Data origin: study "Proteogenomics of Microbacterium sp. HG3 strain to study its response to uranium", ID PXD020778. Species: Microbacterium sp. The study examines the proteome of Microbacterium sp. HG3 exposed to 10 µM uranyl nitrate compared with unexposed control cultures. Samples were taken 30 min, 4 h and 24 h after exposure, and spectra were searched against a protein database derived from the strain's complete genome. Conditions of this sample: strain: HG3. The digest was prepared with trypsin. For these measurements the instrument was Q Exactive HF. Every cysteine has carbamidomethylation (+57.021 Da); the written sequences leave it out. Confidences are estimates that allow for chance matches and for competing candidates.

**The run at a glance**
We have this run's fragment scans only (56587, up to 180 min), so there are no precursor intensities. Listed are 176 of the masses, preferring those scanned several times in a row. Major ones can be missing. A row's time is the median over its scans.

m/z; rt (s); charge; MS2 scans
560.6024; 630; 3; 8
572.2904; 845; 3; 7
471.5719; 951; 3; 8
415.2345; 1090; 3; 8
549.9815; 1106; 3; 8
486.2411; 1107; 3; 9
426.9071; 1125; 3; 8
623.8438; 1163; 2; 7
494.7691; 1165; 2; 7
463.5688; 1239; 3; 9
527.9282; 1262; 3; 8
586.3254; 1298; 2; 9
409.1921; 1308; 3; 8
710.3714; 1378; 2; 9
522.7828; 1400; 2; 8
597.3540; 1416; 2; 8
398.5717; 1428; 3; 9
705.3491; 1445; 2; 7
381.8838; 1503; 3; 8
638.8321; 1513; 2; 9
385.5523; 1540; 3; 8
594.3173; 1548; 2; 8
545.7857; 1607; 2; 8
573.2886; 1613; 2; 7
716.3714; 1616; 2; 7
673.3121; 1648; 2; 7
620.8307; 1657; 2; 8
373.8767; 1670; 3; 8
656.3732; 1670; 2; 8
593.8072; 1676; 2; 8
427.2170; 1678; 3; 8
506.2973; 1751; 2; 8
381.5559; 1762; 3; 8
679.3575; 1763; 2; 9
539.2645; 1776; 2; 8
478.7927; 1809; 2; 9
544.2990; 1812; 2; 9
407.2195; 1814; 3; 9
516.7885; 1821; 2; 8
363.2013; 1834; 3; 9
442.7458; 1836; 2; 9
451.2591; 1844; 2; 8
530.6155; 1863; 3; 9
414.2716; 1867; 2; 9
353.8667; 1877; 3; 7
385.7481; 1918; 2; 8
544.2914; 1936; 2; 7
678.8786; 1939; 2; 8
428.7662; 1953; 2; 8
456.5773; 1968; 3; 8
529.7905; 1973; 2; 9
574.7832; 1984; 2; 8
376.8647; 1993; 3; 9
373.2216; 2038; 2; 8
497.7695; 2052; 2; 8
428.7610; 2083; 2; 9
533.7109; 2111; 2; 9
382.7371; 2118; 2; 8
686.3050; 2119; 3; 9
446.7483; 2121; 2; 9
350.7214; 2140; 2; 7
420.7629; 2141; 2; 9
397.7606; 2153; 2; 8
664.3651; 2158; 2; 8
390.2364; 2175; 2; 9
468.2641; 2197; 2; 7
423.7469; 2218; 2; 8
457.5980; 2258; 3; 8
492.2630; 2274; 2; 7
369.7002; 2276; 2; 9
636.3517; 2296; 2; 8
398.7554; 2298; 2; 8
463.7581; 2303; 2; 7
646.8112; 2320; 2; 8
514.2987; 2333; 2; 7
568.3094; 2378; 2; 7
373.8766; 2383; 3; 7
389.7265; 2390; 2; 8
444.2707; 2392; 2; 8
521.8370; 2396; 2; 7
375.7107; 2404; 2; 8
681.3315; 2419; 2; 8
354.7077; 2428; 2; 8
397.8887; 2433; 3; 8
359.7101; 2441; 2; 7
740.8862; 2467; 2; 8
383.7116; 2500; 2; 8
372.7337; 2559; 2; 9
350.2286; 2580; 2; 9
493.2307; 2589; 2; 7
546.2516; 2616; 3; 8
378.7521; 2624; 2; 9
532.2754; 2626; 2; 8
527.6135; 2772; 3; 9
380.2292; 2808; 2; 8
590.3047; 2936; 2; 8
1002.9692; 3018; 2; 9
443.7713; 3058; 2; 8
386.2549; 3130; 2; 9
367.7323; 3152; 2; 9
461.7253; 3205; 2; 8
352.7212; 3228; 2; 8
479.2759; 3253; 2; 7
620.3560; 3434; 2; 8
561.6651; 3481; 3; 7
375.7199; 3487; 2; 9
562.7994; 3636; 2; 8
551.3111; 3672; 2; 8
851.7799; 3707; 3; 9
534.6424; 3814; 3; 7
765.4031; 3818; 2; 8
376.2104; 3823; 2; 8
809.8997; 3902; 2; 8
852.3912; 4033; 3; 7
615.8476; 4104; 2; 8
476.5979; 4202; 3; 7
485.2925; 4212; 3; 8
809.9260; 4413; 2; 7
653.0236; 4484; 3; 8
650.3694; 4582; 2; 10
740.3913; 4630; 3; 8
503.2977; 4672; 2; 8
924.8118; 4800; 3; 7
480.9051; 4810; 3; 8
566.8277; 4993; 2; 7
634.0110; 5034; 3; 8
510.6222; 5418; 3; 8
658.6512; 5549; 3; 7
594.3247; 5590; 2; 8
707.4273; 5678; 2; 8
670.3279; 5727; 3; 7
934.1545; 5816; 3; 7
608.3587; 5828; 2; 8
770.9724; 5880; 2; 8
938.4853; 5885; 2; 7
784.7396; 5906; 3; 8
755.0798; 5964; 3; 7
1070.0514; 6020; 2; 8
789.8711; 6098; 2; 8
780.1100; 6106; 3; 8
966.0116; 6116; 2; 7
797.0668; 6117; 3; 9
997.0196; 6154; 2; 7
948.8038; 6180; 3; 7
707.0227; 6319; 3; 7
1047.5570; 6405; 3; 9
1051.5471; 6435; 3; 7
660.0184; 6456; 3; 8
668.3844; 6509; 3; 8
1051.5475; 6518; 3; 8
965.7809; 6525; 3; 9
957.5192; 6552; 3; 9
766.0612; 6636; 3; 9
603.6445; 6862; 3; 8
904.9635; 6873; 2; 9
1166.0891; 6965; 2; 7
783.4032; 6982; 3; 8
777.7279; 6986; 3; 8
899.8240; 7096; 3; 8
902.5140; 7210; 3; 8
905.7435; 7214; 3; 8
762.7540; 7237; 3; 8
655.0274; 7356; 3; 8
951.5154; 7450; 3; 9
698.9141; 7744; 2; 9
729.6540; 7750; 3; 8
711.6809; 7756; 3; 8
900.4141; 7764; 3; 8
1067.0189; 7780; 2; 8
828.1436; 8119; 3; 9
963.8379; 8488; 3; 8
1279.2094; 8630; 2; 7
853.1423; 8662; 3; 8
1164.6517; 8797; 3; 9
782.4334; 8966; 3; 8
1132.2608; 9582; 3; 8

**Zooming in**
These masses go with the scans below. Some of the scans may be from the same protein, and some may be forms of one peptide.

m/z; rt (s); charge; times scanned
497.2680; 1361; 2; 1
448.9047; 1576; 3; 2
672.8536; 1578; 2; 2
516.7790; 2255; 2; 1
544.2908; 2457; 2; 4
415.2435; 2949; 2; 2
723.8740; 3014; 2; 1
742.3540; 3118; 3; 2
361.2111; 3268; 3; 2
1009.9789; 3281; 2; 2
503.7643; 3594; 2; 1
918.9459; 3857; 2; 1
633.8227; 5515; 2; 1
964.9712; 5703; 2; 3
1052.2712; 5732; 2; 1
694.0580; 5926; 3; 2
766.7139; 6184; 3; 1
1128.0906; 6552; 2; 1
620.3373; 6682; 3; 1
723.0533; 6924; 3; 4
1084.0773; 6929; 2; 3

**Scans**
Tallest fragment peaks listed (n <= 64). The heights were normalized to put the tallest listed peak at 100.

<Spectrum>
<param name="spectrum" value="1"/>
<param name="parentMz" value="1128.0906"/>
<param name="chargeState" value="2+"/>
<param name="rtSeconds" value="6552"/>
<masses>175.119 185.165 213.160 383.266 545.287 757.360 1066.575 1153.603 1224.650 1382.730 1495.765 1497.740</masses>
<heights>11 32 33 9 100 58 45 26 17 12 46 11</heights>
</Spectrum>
First choice: LVVALDFDGTASPLVPDPMAAR
Estimated confidence: probable, 90%
Peak labels:
| m/z | ion |
|---|---|
| 175.119 | y_1 +R |
| 545.287 | y_5 |
| 757.360 | y_7 +PD |
| 1066.575 | y_10 +PLV |
| 1153.603 | y_11 +S |
| 1224.650 | y_12 +A |
| 1497.740 | y_15 +DGT |
| 213.160 | b_2 +LV |
| 383.266 | b_4 +VA |
| 185.165 | a_2 |

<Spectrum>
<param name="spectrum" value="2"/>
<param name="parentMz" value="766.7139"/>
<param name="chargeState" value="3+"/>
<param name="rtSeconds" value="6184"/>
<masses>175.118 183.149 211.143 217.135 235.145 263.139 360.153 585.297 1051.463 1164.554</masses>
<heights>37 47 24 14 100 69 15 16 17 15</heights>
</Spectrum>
First choice: VYLPFDANTLLSTYDHCLR
Estimated confidence: probable, 90%
Protein: Probable phosphoketolase (F6W70_17655, A0AAD3X1X4, Microbacterium maritypicum)
Peak labels:
| m/z | ion |
|---|---|
| 175.118 | y_1 +R |
| 585.297 | y_4 +HCL |
| 1051.463 | y_8 |
| 1164.554 | y_9 +L |
| 263.139 | b_2 +VY |
| 235.145 | a_2 |
| 183.149 | int. LP-CO |
| 211.143 | int. LP |
| 360.153 | int. PFD |

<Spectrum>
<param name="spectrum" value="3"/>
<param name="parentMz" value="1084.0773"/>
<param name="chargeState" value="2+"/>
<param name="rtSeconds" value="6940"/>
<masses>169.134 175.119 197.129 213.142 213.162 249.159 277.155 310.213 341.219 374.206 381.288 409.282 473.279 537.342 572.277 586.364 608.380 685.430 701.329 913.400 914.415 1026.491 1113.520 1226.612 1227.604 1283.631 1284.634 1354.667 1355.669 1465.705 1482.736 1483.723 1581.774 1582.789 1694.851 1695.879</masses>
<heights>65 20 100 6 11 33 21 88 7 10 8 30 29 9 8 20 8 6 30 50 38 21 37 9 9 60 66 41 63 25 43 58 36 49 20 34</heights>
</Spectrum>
First choice: YLPVLVQAGLSLPDESYFR
Estimated confidence: confident, 99%
Protein: Peptidase M13 (NMQ05_16415, A0ACD4B510, Microbacterium maritypicum)
Peak labels:
| m/z | ion |
|---|---|
| 175.119 | y_1 +R |
| 572.277 | y_4 +SYF |
| 701.329 | y_5 +E |
| 913.400 | y_7 +PD |
| 1026.491 | y_8 +L |
| 1113.520 | y_9 +S |
| 1226.612 | y_10 +L |
| 1283.631 | y_11 +G |
| 1354.667 | y_12 +A |
| 1482.736 | y_13 +Q |
| 1581.774 | y_14 +V |
| 1694.851 | y_15 +L |
| 277.155 | b_2 +YL |
| 374.206 | b_3 +P |
| 473.279 | b_4 +V |
| 586.364 | b_5 +L |
| 685.430 | b_6 +V |
| 1465.705 | y_13-NH3 |
| 249.159 | a_2 |
| 169.134 | int. PV-CO |
| 197.129 | int. PV |
| 213.162 | int. VL |
| 310.213 | int. LPV |
| 341.219 | int. LVQ |
| 409.282 | int. PVLV |
| 537.342 | int. PVLVQ |
| 608.380 | int. PVLVQA |
| 1284.634 | y_11 isotope |
| 1355.669 | y_12 isotope |
| 1582.789 | y_14 isotope |

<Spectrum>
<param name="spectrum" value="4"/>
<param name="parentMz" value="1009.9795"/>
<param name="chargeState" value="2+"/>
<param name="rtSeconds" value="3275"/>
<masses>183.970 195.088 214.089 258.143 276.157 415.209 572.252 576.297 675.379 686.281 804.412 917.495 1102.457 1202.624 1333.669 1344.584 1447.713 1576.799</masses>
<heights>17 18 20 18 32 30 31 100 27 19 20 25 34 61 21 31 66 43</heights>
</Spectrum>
First choice: TFGHENMGEVIEVGSGVEK
Estimated confidence: probable, 90%
Peak labels:
| m/z | ion |
|---|---|
| 276.157 | y_2 +EK |
| 576.297 | y_6 |
| 675.379 | y_7 +V |
| 804.412 | y_8 +E |
| 917.495 | y_9 +I |
| 1202.624 | y_12 +GEV |
| 1333.669 | y_13 +M |
| 1447.713 | y_14 +N |
| 572.252 | b_5 |
| 686.281 | b_6 +N |
| 1102.457 | b_10 |
| 1344.584 | b_12 +IE |
| 258.143 | y_2-H2O |
| 195.088 | int. GH |

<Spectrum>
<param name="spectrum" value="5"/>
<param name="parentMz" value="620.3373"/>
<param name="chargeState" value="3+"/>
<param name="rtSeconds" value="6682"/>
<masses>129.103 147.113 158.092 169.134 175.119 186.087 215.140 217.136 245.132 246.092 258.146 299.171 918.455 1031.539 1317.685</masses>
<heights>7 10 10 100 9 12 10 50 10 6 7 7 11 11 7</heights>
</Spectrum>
First choice: LMNAITALLEEIRDEK
Estimated confidence: likely, 65%
Runners-up: LMNAITALLEELRDEK - unlikely, 20%
The I/L forms fit the peaks equally well.
Protein: Lysophospholipid acyltransferase family protein (PWF71_09120, A0AAJ5SGR9, Microbacterium maritypicum)
Peak labels for the first candidate:
| m/z | ion |
|---|---|
| 147.113 | y_1 +K |
| 918.455 | y_7 |
| 1031.539 | y_8 +L |
| 245.132 | b_2 +LM |
| 129.103 | y_1-H2O |
| 258.146 | y_2-H2O |
| 217.136 | a_2 |
| 299.171 | int. NAI |

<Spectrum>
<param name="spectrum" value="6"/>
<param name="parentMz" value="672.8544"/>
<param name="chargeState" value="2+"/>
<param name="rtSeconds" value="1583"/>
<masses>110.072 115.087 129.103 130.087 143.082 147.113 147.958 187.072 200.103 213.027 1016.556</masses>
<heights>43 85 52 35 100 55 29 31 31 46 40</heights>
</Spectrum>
First choice: AAGEADIKEAIEK
Estimated confidence: possible, 60%
Runners-up: AAGEADLKEAIEK - unlikely, 30%
The I/L forms fit the peaks equally well.
Protein: DUF1801 domain-containing protein (NMQ05_00085, A0ACD4B5N1, Microbacterium maritypicum)
Peak labels for the first candidate:
| m/z | ion |
|---|---|
| 147.113 | y_1 +K |
| 1016.556 | y_9 |
| 143.082 | b_2 +AA |
| 200.103 | b_3 +G |
| 129.103 | y_1-H2O |
| 130.087 | y_1-NH3 |
| 115.087 | a_2 |
| 187.072 | int. GE |

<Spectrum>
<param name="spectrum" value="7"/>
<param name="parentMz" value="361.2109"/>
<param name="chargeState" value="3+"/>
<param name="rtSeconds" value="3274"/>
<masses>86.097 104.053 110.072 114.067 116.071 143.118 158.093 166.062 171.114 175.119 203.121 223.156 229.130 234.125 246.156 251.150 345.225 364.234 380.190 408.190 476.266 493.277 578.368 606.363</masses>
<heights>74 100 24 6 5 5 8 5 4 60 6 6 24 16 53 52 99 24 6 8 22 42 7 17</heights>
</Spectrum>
First choice: LHLELMVAR
Estimated confidence: confident, 99%
Protein: DNA polymerase III subunit gamma/tau (dnaX, A0AAD3X525, Microbacterium maritypicum)
Peak labels:
| m/z | ion |
|---|---|
| 175.119 | y_1 +R |
| 246.156 | y_2 +A |
| 345.225 | y_3 +V |
| 476.266 | y_4 +M |
| 251.150 | b_2 +LH |
| 364.234 | b_3 +L |
| 493.277 | b_4 +E |
| 606.363 | b_5 +L |
| 158.093 | y_1-NH3 |
| 229.130 | y_2-NH3 |
| 223.156 | a_2 |
| 578.368 | a_5 |
| 143.118 | int. VA-CO |
| 171.114 | int. VA |
| 380.190 | int. HLE |
| 86.097 | immonium L/I |
| 104.053 | immonium M |
| 110.072 | immonium H |

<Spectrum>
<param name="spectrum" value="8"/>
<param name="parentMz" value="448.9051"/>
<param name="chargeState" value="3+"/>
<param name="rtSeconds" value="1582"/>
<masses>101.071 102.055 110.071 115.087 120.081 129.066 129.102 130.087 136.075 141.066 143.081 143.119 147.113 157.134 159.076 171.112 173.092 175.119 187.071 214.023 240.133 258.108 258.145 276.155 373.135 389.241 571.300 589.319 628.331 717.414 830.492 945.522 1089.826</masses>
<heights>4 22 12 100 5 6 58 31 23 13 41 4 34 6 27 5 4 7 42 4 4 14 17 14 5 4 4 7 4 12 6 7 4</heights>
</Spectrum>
First choice: AAGEADIKEAIEK
Estimated confidence: likely, 70%
Runners-up: AAGEADLKEAIEK - unlikely, 30%
The I/L forms fit the peaks equally well.
Protein: DUF1801 domain-containing protein (NMQ05_00085, A0ACD4B5N1, Microbacterium maritypicum)
Peak labels for the first candidate:
| m/z | ion |
|---|---|
| 147.113 | y_1 +K |
| 276.155 | y_2 +E |
| 389.241 | y_3 +I |
| 589.319 | y_5 +EA |
| 717.414 | y_6 +K |
| 830.492 | y_7 +I |
| 945.522 | y_8 +D |
| 143.081 | b_2 +AA |
| 129.102 | y_1-H2O |
| 130.087 | y_1-NH3 |
| 258.145 | y_2-H2O |
| 628.331 | y_12-H2O^2 |
| 115.087 | a_2 |
| 101.071 | int. AG-CO |
| 129.066 | int. AG |
| 159.076 | int. GE-CO |
| 187.071 | int. GE |
| 258.108 | int. AGE |
| 373.135 | int. GEAD |
| 102.055 | immonium E |

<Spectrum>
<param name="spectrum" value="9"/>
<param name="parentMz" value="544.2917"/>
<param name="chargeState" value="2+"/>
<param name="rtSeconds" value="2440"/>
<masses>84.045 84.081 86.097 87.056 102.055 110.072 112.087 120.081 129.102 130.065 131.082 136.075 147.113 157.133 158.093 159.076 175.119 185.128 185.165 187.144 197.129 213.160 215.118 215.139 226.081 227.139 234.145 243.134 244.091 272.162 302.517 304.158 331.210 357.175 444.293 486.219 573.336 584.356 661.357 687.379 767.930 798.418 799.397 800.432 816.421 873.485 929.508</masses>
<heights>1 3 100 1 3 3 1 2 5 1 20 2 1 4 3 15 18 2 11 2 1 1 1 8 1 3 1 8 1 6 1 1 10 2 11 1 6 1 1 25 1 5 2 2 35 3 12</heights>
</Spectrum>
First choice: SAIENELGVR
Estimated confidence: confident, 99%
Protein: DNA polymerase III subunit gamma/tau (dnaX, A0AAD3X525, Microbacterium maritypicum)
Peak labels:
| m/z | ion |
|---|---|
| 175.119 | y_1 +R |
| 331.210 | y_3 +GV |
| 444.293 | y_4 +L |
| 573.336 | y_5 +E |
| 687.379 | y_6 +N |
| 816.421 | y_7 +E |
| 929.508 | y_8 +I |
| 159.076 | b_2 +SA |
| 272.162 | b_3 +I |
| 158.093 | y_1-NH3 |
| 798.418 | y_7-H2O |
| 799.397 | y_7-NH3 |
| 131.082 | a_2 |
| 157.133 | int. AI-CO |
| 185.128 | int. AI |
| 215.139 | int. IE-CO |
| 226.081 | int. EN-H2O |
| 243.134 | int. IE |
| 244.091 | int. EN |
| 357.175 | int. IEN |
| 486.219 | int. IENE |
| 84.045 | immonium E-H2O |
| 86.097 | immonium L/I |
| 87.056 | immonium N |
| 102.055 | immonium E |
| 112.087 | immonium R-NH3 |

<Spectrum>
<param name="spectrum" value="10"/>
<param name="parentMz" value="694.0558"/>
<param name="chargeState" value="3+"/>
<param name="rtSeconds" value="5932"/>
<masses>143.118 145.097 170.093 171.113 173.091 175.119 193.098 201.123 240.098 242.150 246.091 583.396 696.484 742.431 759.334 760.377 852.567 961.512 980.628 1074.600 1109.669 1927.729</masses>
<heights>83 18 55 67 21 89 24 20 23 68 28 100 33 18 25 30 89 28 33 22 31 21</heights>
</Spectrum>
First choice: LCAEEGVIVEQGVLPLVVR
Estimated confidence: probable, 90%
Protein: DNA polymerase III subunit gamma/tau (dnaX, A0AAD3X525, Microbacterium maritypicum)
Peak labels:
| m/z | ion |
|---|---|
| 175.119 | y_1 +R |
| 583.396 | y_5 |
| 696.484 | y_6 +L |
| 852.567 | y_8 +GV |
| 980.628 | y_9 +Q |
| 1109.669 | y_10 +E |
| 759.334 | b_7 |

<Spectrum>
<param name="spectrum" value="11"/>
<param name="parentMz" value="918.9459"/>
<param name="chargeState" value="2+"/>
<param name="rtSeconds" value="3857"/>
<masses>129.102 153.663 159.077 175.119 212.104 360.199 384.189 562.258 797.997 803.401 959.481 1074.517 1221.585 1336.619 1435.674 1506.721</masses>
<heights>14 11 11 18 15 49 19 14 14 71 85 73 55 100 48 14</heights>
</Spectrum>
First choice: ASATAVDFDGVGALSDGQR
Estimated confidence: probable, 90%
Peak labels:
| m/z | ion |
|---|---|
| 175.119 | y_1 +R |
| 360.199 | y_3 +GQ |
| 562.258 | y_5 +SD |
| 803.401 | y_8 +GAL |
| 1074.517 | y_11 +DGV |
| 1221.585 | y_12 +F |
| 1336.619 | y_13 +D |
| 1435.674 | y_14 +V |
| 1506.721 | y_15 +A |
| 159.077 | b_2 +AS |
| 212.104 | b_3-H2O |
| 384.189 | b_5-H2O |

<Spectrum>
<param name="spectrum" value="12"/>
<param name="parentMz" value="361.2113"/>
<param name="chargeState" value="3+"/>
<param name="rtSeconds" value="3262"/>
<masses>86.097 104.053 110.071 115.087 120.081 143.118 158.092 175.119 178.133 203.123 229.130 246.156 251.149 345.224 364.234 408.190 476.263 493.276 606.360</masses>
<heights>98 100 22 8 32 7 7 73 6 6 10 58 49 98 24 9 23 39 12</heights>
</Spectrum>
Same precursor as scan 7 and at about the same time. Recurring here: scan 7's b_2, b_3, b_4, b_5, y_1, y_2, y_3 and y_4.
First choice: LHLELMVAR
Estimated confidence: confident, 99%
Protein: DNA polymerase III subunit gamma/tau (dnaX, A0AAD3X525, Microbacterium maritypicum)
Peak labels:
| m/z | ion |
|---|---|
| 175.119 | y_1 +R |
| 246.156 | y_2 +A |
| 345.224 | y_3 +V |
| 476.263 | y_4 +M |
| 251.149 | b_2 +LH |
| 364.234 | b_3 +L |
| 493.276 | b_4 +E |
| 606.360 | b_5 +L |
| 158.092 | y_1-NH3 |
| 229.130 | y_2-NH3 |
| 86.097 | immonium L/I |
| 104.053 | immonium M |
| 110.071 | immonium H |

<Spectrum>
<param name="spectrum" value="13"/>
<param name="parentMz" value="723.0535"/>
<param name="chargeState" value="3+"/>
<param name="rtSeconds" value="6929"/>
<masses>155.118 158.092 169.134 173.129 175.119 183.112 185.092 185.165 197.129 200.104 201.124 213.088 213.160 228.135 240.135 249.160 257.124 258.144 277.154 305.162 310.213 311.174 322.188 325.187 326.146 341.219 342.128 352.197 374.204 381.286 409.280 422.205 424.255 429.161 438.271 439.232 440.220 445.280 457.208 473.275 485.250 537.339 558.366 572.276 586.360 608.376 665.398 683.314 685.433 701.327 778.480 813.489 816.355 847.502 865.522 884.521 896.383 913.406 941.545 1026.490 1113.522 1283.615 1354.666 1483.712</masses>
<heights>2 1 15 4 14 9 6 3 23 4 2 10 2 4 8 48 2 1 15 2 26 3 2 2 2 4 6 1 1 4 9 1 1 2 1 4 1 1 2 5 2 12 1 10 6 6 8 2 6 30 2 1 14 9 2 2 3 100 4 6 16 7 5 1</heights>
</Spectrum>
The same neutral mass as scan 3, at another charge and at about the same time. Recurring here: that scan's y_1, y_4, y_5, y_7, y_8, y_9, y_11 and y_12.
First choice: YLPVLVQAGLSLPDESYFR
Estimated confidence: confident, 99%
Protein: Peptidase M13 (NMQ05_16415, A0ACD4B510, Microbacterium maritypicum)
Peak labels:
| m/z | ion |
|---|---|
| 175.119 | y_1 +R |
| 322.188 | y_2 +F |
| 485.250 | y_3 +Y |
| 572.276 | y_4 +S |
| 701.327 | y_5 +E |
| 816.355 | y_6 +D |
| 913.406 | y_7 +P |
| 457.208 | y_7^2 |
| 1026.490 | y_8 +L |
| 1113.522 | y_9 +S |
| 1283.615 | y_11 +GL |
| 1354.666 | y_12 +A |
| 277.154 | b_2 +YL |
| 374.204 | b_3 +P |
| 473.275 | b_4 +V |
| 586.360 | b_5 +L |
| 685.433 | b_6 +V |
| 813.489 | b_7 +Q |
| 884.521 | b_8 +A |
| 941.545 | b_9 +G |
| 158.092 | y_1-NH3 |
| 305.162 | y_2-NH3 |
| 683.314 | y_5-H2O |
| 896.383 | y_7-NH3 |
| 249.160 | a_2 |
| 445.280 | a_4 |
| 558.366 | a_5 |
| 169.134 | int. PV-CO |
| 173.129 | int. LS-CO |
| 183.112 | int. LS-H2O |
| 185.092 | int. PD-CO |
| 185.165 | int. VL-CO |
| 197.129 | int. PV |
| 200.104 | int. QA |
| 201.124 | int. LS |
| 213.088 | int. PD |
| 213.160 | int. VL |
| 228.135 | int. VQ |
| 240.135 | int. GLS-H2O |
| 257.124 | int. QAG |
| 258.144 | int. GLS |
| 310.213 | int. LPV |
| 341.219 | int. LVQ |
| 342.128 | int. PDE |
| 409.280 | int. PVLV |
| 429.161 | int. PDES |
| 537.339 | int. PVLVQ |
| 608.376 | int. PVLVQA |

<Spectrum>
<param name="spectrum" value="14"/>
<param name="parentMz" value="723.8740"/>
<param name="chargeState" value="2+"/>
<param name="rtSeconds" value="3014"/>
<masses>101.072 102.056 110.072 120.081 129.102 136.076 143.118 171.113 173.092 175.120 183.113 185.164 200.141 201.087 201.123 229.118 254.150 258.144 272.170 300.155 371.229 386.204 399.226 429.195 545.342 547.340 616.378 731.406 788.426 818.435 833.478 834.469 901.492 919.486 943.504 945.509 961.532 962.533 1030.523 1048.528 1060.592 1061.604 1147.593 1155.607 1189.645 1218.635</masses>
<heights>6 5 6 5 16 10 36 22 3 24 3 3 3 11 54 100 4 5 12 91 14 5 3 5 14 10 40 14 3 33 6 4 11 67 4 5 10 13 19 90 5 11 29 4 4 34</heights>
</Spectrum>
First choice: VEAVETSDAGSLLR
Estimated confidence: confident, 99%
Peak labels:
| m/z | ion |
|---|---|
| 175.120 | y_1 +R |
| 545.342 | y_5 |
| 616.378 | y_6 +A |
| 731.406 | y_7 +D |
| 818.435 | y_8 +S |
| 919.486 | y_9 +T |
| 1048.528 | y_10 +E |
| 1147.593 | y_11 +V |
| 1218.635 | y_12 +A |
| 229.118 | b_2 +VE |
| 300.155 | b_3 +A |
| 399.226 | b_4 +V |
| 1030.523 | y_10-H2O |
| 201.123 | a_2 |
| 371.229 | a_4 |
| 143.118 | int. AV-CO |
| 171.113 | int. AV |
| 173.092 | int. EA-CO |
| 201.087 | int. EA |
| 258.144 | int. GSL |
| 102.056 | immonium E |

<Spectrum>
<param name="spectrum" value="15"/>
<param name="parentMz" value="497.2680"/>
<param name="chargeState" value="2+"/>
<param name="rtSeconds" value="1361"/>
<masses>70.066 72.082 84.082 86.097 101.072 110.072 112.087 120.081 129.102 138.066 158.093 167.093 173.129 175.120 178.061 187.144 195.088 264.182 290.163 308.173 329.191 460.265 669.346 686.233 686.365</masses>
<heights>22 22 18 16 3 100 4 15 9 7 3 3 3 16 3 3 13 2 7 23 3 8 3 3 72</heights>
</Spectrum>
First choice: IGHPEVWR
Estimated confidence: probable, 90%
Protein: Peptidase M13 (NMQ05_16415, A0ACD4B510, Microbacterium maritypicum)
Peak labels:
| m/z | ion |
|---|---|
| 175.120 | y_1 +R |
| 460.265 | y_3 +VW |
| 686.365 | y_5 +PE |
| 308.173 | b_3 +IGH |
| 158.093 | y_1-NH3 |
| 669.346 | y_5-NH3 |
| 290.163 | b_3-H2O |
| 167.093 | int. GH-CO |
| 195.088 | int. GH |
| 70.066 | immonium P |
| 72.082 | immonium V |
| 86.097 | immonium L/I |
| 110.072 | immonium H |
| 112.087 | immonium R-NH3 |

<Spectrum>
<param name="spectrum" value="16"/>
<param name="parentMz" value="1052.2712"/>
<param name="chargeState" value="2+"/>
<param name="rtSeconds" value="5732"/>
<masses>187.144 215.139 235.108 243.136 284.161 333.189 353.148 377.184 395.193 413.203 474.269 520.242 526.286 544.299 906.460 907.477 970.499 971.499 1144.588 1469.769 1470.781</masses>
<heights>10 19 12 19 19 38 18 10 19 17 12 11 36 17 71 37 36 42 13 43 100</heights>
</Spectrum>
First choice: not identified

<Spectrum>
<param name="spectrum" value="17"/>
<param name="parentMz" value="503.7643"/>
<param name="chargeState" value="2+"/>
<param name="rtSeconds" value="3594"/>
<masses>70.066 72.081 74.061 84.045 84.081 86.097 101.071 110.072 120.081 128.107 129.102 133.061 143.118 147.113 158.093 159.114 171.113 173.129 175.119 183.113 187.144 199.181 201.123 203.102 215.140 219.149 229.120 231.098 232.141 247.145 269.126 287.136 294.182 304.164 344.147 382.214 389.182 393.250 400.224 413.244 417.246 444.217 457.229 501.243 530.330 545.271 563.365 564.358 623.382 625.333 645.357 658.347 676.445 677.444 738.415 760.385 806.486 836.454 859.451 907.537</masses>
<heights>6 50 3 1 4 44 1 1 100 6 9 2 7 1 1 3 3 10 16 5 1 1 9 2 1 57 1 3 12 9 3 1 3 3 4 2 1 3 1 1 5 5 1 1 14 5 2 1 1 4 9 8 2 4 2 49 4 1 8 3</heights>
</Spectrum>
First choice: FVDDLLER
Estimated confidence: confident, 99%
Protein: DNA polymerase III subunit gamma/tau (dnaX, A0AAD3X525, Microbacterium maritypicum)
Peak labels:
| m/z | ion |
|---|---|
| 175.119 | y_1 +R |
| 304.164 | y_2 +E |
| 417.246 | y_3 +L |
| 530.330 | y_4 +L |
| 645.357 | y_5 +D |
| 760.385 | y_6 +D |
| 859.451 | y_7 +V |
| 247.145 | b_2 +FV |
| 158.093 | y_1-NH3 |
| 287.136 | y_2-NH3 |
| 400.224 | y_3-NH3 |
| 219.149 | a_2 |
| 344.147 | int. DDL |
| 457.229 | int. DDLL |
| 72.081 | immonium V |
| 84.045 | immonium E-H2O |
| 86.097 | immonium L/I |
| 120.081 | immonium F |
Another precursor seems to contribute: DIKPGNLLITPDGR/3 at m/z 503.62, with b_2 229.120, y_2 232.141, y_4 444.217, y_5 545.271, b_6 625.333, b_7 738.415

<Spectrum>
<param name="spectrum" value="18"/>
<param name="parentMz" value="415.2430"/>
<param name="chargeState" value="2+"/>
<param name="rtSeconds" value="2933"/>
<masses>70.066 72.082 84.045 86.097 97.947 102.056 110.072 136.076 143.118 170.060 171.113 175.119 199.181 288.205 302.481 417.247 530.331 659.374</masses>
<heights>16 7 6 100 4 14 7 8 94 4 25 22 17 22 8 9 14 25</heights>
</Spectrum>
First choice: GLEIEIR
Estimated confidence: probable, 95%
Protein: YbaK/aminoacyl-tRNA synthetase-associated domain-containing protein (MLI01_01340, A0A4Y4B318, Microbacterium maritypicum)
Peak labels:
| m/z | ion |
|---|---|
| 175.119 | y_1 +R |
| 288.205 | y_2 +I |
| 417.247 | y_3 +E |
| 530.331 | y_4 +I |
| 659.374 | y_5 +E |
| 171.113 | b_2 +GL |
| 143.118 | a_2 |
| 84.045 | immonium E-H2O |
| 86.097 | immonium L/I |
| 102.056 | immonium E |

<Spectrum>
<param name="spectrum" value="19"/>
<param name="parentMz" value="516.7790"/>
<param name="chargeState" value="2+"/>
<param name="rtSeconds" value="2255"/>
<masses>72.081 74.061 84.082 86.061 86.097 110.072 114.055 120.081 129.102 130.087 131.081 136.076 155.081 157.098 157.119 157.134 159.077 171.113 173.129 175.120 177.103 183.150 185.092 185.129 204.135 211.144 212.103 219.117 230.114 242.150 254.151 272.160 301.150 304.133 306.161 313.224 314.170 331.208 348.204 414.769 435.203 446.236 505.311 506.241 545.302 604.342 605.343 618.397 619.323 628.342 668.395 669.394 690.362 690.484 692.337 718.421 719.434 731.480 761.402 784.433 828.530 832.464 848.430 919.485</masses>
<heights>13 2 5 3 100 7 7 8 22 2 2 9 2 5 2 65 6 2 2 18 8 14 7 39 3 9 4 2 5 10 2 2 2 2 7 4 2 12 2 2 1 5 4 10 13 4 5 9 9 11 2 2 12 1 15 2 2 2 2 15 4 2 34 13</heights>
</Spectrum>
First choice: IASAALAEMR
Estimated confidence: confident, 99%
Protein: TIGR00730 family Rossman fold protein (PWF71_09855, A0AAJ5V9K5, Microbacterium maritypicum)
Peak labels:
| m/z | ion |
|---|---|
| 175.120 | y_1 +R |
| 306.161 | y_2 +M |
| 435.203 | y_3 +E |
| 506.241 | y_4 +A |
| 619.323 | y_5 +L |
| 690.362 | y_6 +A |
| 761.402 | y_7 +A |
| 848.430 | y_8 +S |
| 185.129 | b_2 +IA |
| 272.160 | b_3 +S |
| 254.151 | b_3-H2O |
| 157.134 | a_2 |
| 131.081 | int. AS-CO |
| 159.077 | int. AS |
| 212.103 | int. ASA-H2O |
| 230.114 | int. ASA |
| 301.150 | int. ASAA |
| 314.170 | int. LAE |
| 86.097 | immonium L/I |

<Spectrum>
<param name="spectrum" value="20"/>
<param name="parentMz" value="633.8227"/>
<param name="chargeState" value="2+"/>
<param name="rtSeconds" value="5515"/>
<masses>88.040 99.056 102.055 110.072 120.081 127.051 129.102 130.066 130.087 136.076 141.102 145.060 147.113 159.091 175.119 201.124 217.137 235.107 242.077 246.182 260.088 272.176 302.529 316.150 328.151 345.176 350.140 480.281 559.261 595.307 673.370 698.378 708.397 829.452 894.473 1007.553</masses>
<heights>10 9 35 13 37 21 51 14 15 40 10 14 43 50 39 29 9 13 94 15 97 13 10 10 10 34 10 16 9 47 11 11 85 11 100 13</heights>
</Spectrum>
First choice: GSDLWLDSFVK
Estimated confidence: confident, 99%
Peak labels:
| m/z | ion |
|---|---|
| 147.113 | y_1 +K |
| 246.182 | y_2 +V |
| 480.281 | y_4 +SF |
| 595.307 | y_5 +D |
| 708.397 | y_6 +L |
| 894.473 | y_7 +W |
| 1007.553 | y_8 +L |
| 145.060 | b_2 +GS |
| 260.088 | b_3 +D |
| 129.102 | y_1-H2O |
| 130.087 | y_1-NH3 |
| 127.051 | b_2-H2O |
| 242.077 | b_3-H2O |
| 235.107 | int. SF |
| 316.150 | int. SDL |
| 88.040 | immonium D |
| 120.081 | immonium F |
| 159.091 | immonium W |

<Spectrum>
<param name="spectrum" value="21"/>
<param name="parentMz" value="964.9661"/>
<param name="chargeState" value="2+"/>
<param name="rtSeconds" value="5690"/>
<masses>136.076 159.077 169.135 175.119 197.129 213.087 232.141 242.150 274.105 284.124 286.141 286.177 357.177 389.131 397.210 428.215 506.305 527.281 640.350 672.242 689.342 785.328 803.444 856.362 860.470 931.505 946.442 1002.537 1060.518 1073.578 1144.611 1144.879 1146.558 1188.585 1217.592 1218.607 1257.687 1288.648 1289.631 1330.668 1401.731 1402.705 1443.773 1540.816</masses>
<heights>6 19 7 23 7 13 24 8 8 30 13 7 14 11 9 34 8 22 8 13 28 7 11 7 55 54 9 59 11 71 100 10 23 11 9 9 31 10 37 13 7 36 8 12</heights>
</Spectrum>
First choice: SADDPDALAAAAGPAEAFLR
Estimated confidence: probable, 90%
Peak labels:
| m/z | ion |
|---|---|
| 175.119 | y_1 +R |
| 506.305 | y_4 +AFL |
| 803.444 | y_7 +PAE |
| 860.470 | y_8 +G |
| 931.505 | y_9 +A |
| 1002.537 | y_10 +A |
| 1073.578 | y_11 +A |
| 1144.611 | y_12 +A |
| 1257.687 | y_13 +L |
| 1443.773 | y_15 +DA |
| 1540.816 | y_16 +P |
| 159.077 | b_2 +SA |
| 274.105 | b_3 +D |
| 389.131 | b_4 +D |
| 672.242 | b_7 +PDA |
| 785.328 | b_8 +L |
| 856.362 | b_9 +A |
| 213.087 | int. DP |
| 284.124 | int. PDA |
| 397.210 | int. PDAL |
Another precursor seems to contribute: ADVAAVIAASLQEPCTVGR/2 at m/z 964.51, with y_2 232.141, b_3 286.141, b_4 357.177, b_5 428.215, b_6 527.281, y_6 689.342, y_8 946.442, y_10 1146.558, y_11 1217.592

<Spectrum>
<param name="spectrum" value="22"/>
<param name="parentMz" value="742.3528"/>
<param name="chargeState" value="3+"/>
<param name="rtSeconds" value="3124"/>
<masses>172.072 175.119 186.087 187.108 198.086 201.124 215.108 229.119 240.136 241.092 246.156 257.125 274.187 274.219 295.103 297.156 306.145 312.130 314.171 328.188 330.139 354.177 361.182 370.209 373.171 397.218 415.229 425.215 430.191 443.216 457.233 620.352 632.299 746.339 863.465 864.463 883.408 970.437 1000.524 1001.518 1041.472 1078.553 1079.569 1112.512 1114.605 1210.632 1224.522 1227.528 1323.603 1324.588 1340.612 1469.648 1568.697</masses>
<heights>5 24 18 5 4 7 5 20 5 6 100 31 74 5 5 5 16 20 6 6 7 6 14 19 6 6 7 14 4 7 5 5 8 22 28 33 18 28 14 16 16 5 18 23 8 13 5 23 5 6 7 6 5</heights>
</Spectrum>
First choice: AGGGSLDVVEIDAASHNGVDDAR
Estimated confidence: confident, 99%
Protein: DNA polymerase III subunit gamma/tau (dnaX, A0AAD3X525, Microbacterium maritypicum)
Peak labels:
| m/z | ion |
|---|---|
| 175.119 | y_1 +R |
| 246.156 | y_2 +A |
| 361.182 | y_3 +D |
| 632.299 | y_6 +GVD |
| 746.339 | y_7 +N |
| 883.408 | y_8 +H |
| 970.437 | y_9 +S |
| 1041.472 | y_10 +A |
| 1112.512 | y_11 +A |
| 1227.528 | y_12 +D |
| 1340.612 | y_13 +I |
| 1469.648 | y_14 +E |
| 186.087 | b_3 +AGG |
| 330.139 | b_5 +GS |
| 443.216 | b_6 +L |
| 1323.603 | y_13-NH3 |
| 312.130 | b_5-H2O |
| 425.215 | b_6-H2O |
| 415.229 | a_6 |
| 172.072 | int. NG |
| 201.124 | int. SL |
| 229.119 | int. LD |
| 314.171 | int. DVV |
| 328.188 | int. LDV |
| 373.171 | int. GSLD |

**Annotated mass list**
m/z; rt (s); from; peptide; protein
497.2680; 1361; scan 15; IGHPEVWR; Peptidase M13 (A0ACD4B510)
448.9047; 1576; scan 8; AAGEADIKEAIEK (I or L uncertain); DUF1801 domain-containing protein (A0ACD4B5N1)
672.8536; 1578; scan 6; AAGEADIKEAIEK (I or L uncertain); DUF1801 domain-containing protein (A0ACD4B5N1)
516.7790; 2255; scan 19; IASAALAEMR; TIGR00730 family Rossman fold protein (A0AAJ5V9K5)
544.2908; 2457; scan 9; SAIENELGVR; dnaX
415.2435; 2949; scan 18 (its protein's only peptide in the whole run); GLEIEIR; YbaK/aminoacyl-tRNA synthetase-associated domain-containing protein (A0A4Y4B318) (rests on one peptide)
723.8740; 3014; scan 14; VEAVETSDAGSLLR; -
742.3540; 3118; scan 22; AGGGSLDVVEIDAASHNGVDDAR; dnaX
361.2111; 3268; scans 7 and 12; LHLELMVAR; dnaX
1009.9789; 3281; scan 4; TFGHENMGEVIEVGSGVEK; -
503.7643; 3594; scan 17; FVDDLLER; dnaX
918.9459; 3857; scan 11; ASATAVDFDGVGALSDGQR; -
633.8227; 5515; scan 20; GSDLWLDSFVK; -
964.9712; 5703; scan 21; SADDPDALAAAAGPAEAFLR; -
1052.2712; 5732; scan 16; unknown; -
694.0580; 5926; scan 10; LCAEEGVIVEQGVLPLVVR; dnaX
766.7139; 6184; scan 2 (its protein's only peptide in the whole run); VYLPFDANTLLSTYDHCLR; Probable phosphoketolase (A0AAD3X1X4) (rests on one peptide)
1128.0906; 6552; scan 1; LVVALDFDGTASPLVPDPMAAR; -
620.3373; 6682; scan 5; LMNAITALLEEIRDEK (I or L uncertain); Lysophospholipid acyltransferase family protein (A0AAJ5SGR9)
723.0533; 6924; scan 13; YLPVLVQAGLSLPDESYFR; Peptidase M13 (A0ACD4B510)
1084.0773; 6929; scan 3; YLPVLVQAGLSLPDESYFR; Peptidase M13 (A0ACD4B510)

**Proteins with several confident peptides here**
- Scans 3, 13 and 15: 2 peptides of Peptidase M13 (NMQ05_16415, A0ACD4B510, Microbacterium maritypicum). These scans cover residues 145-163 and 392-399 of its 654 residues.
- Scans 7, 9, 10, 12, 17 and 22: 5 peptides of DNA polymerase III subunit gamma/tau (dnaX, A0AAD3X525, Microbacterium maritypicum). These scans cover residues 84-106, 191-209, 289-296, 359-367 and 551-560 of its 759 residues.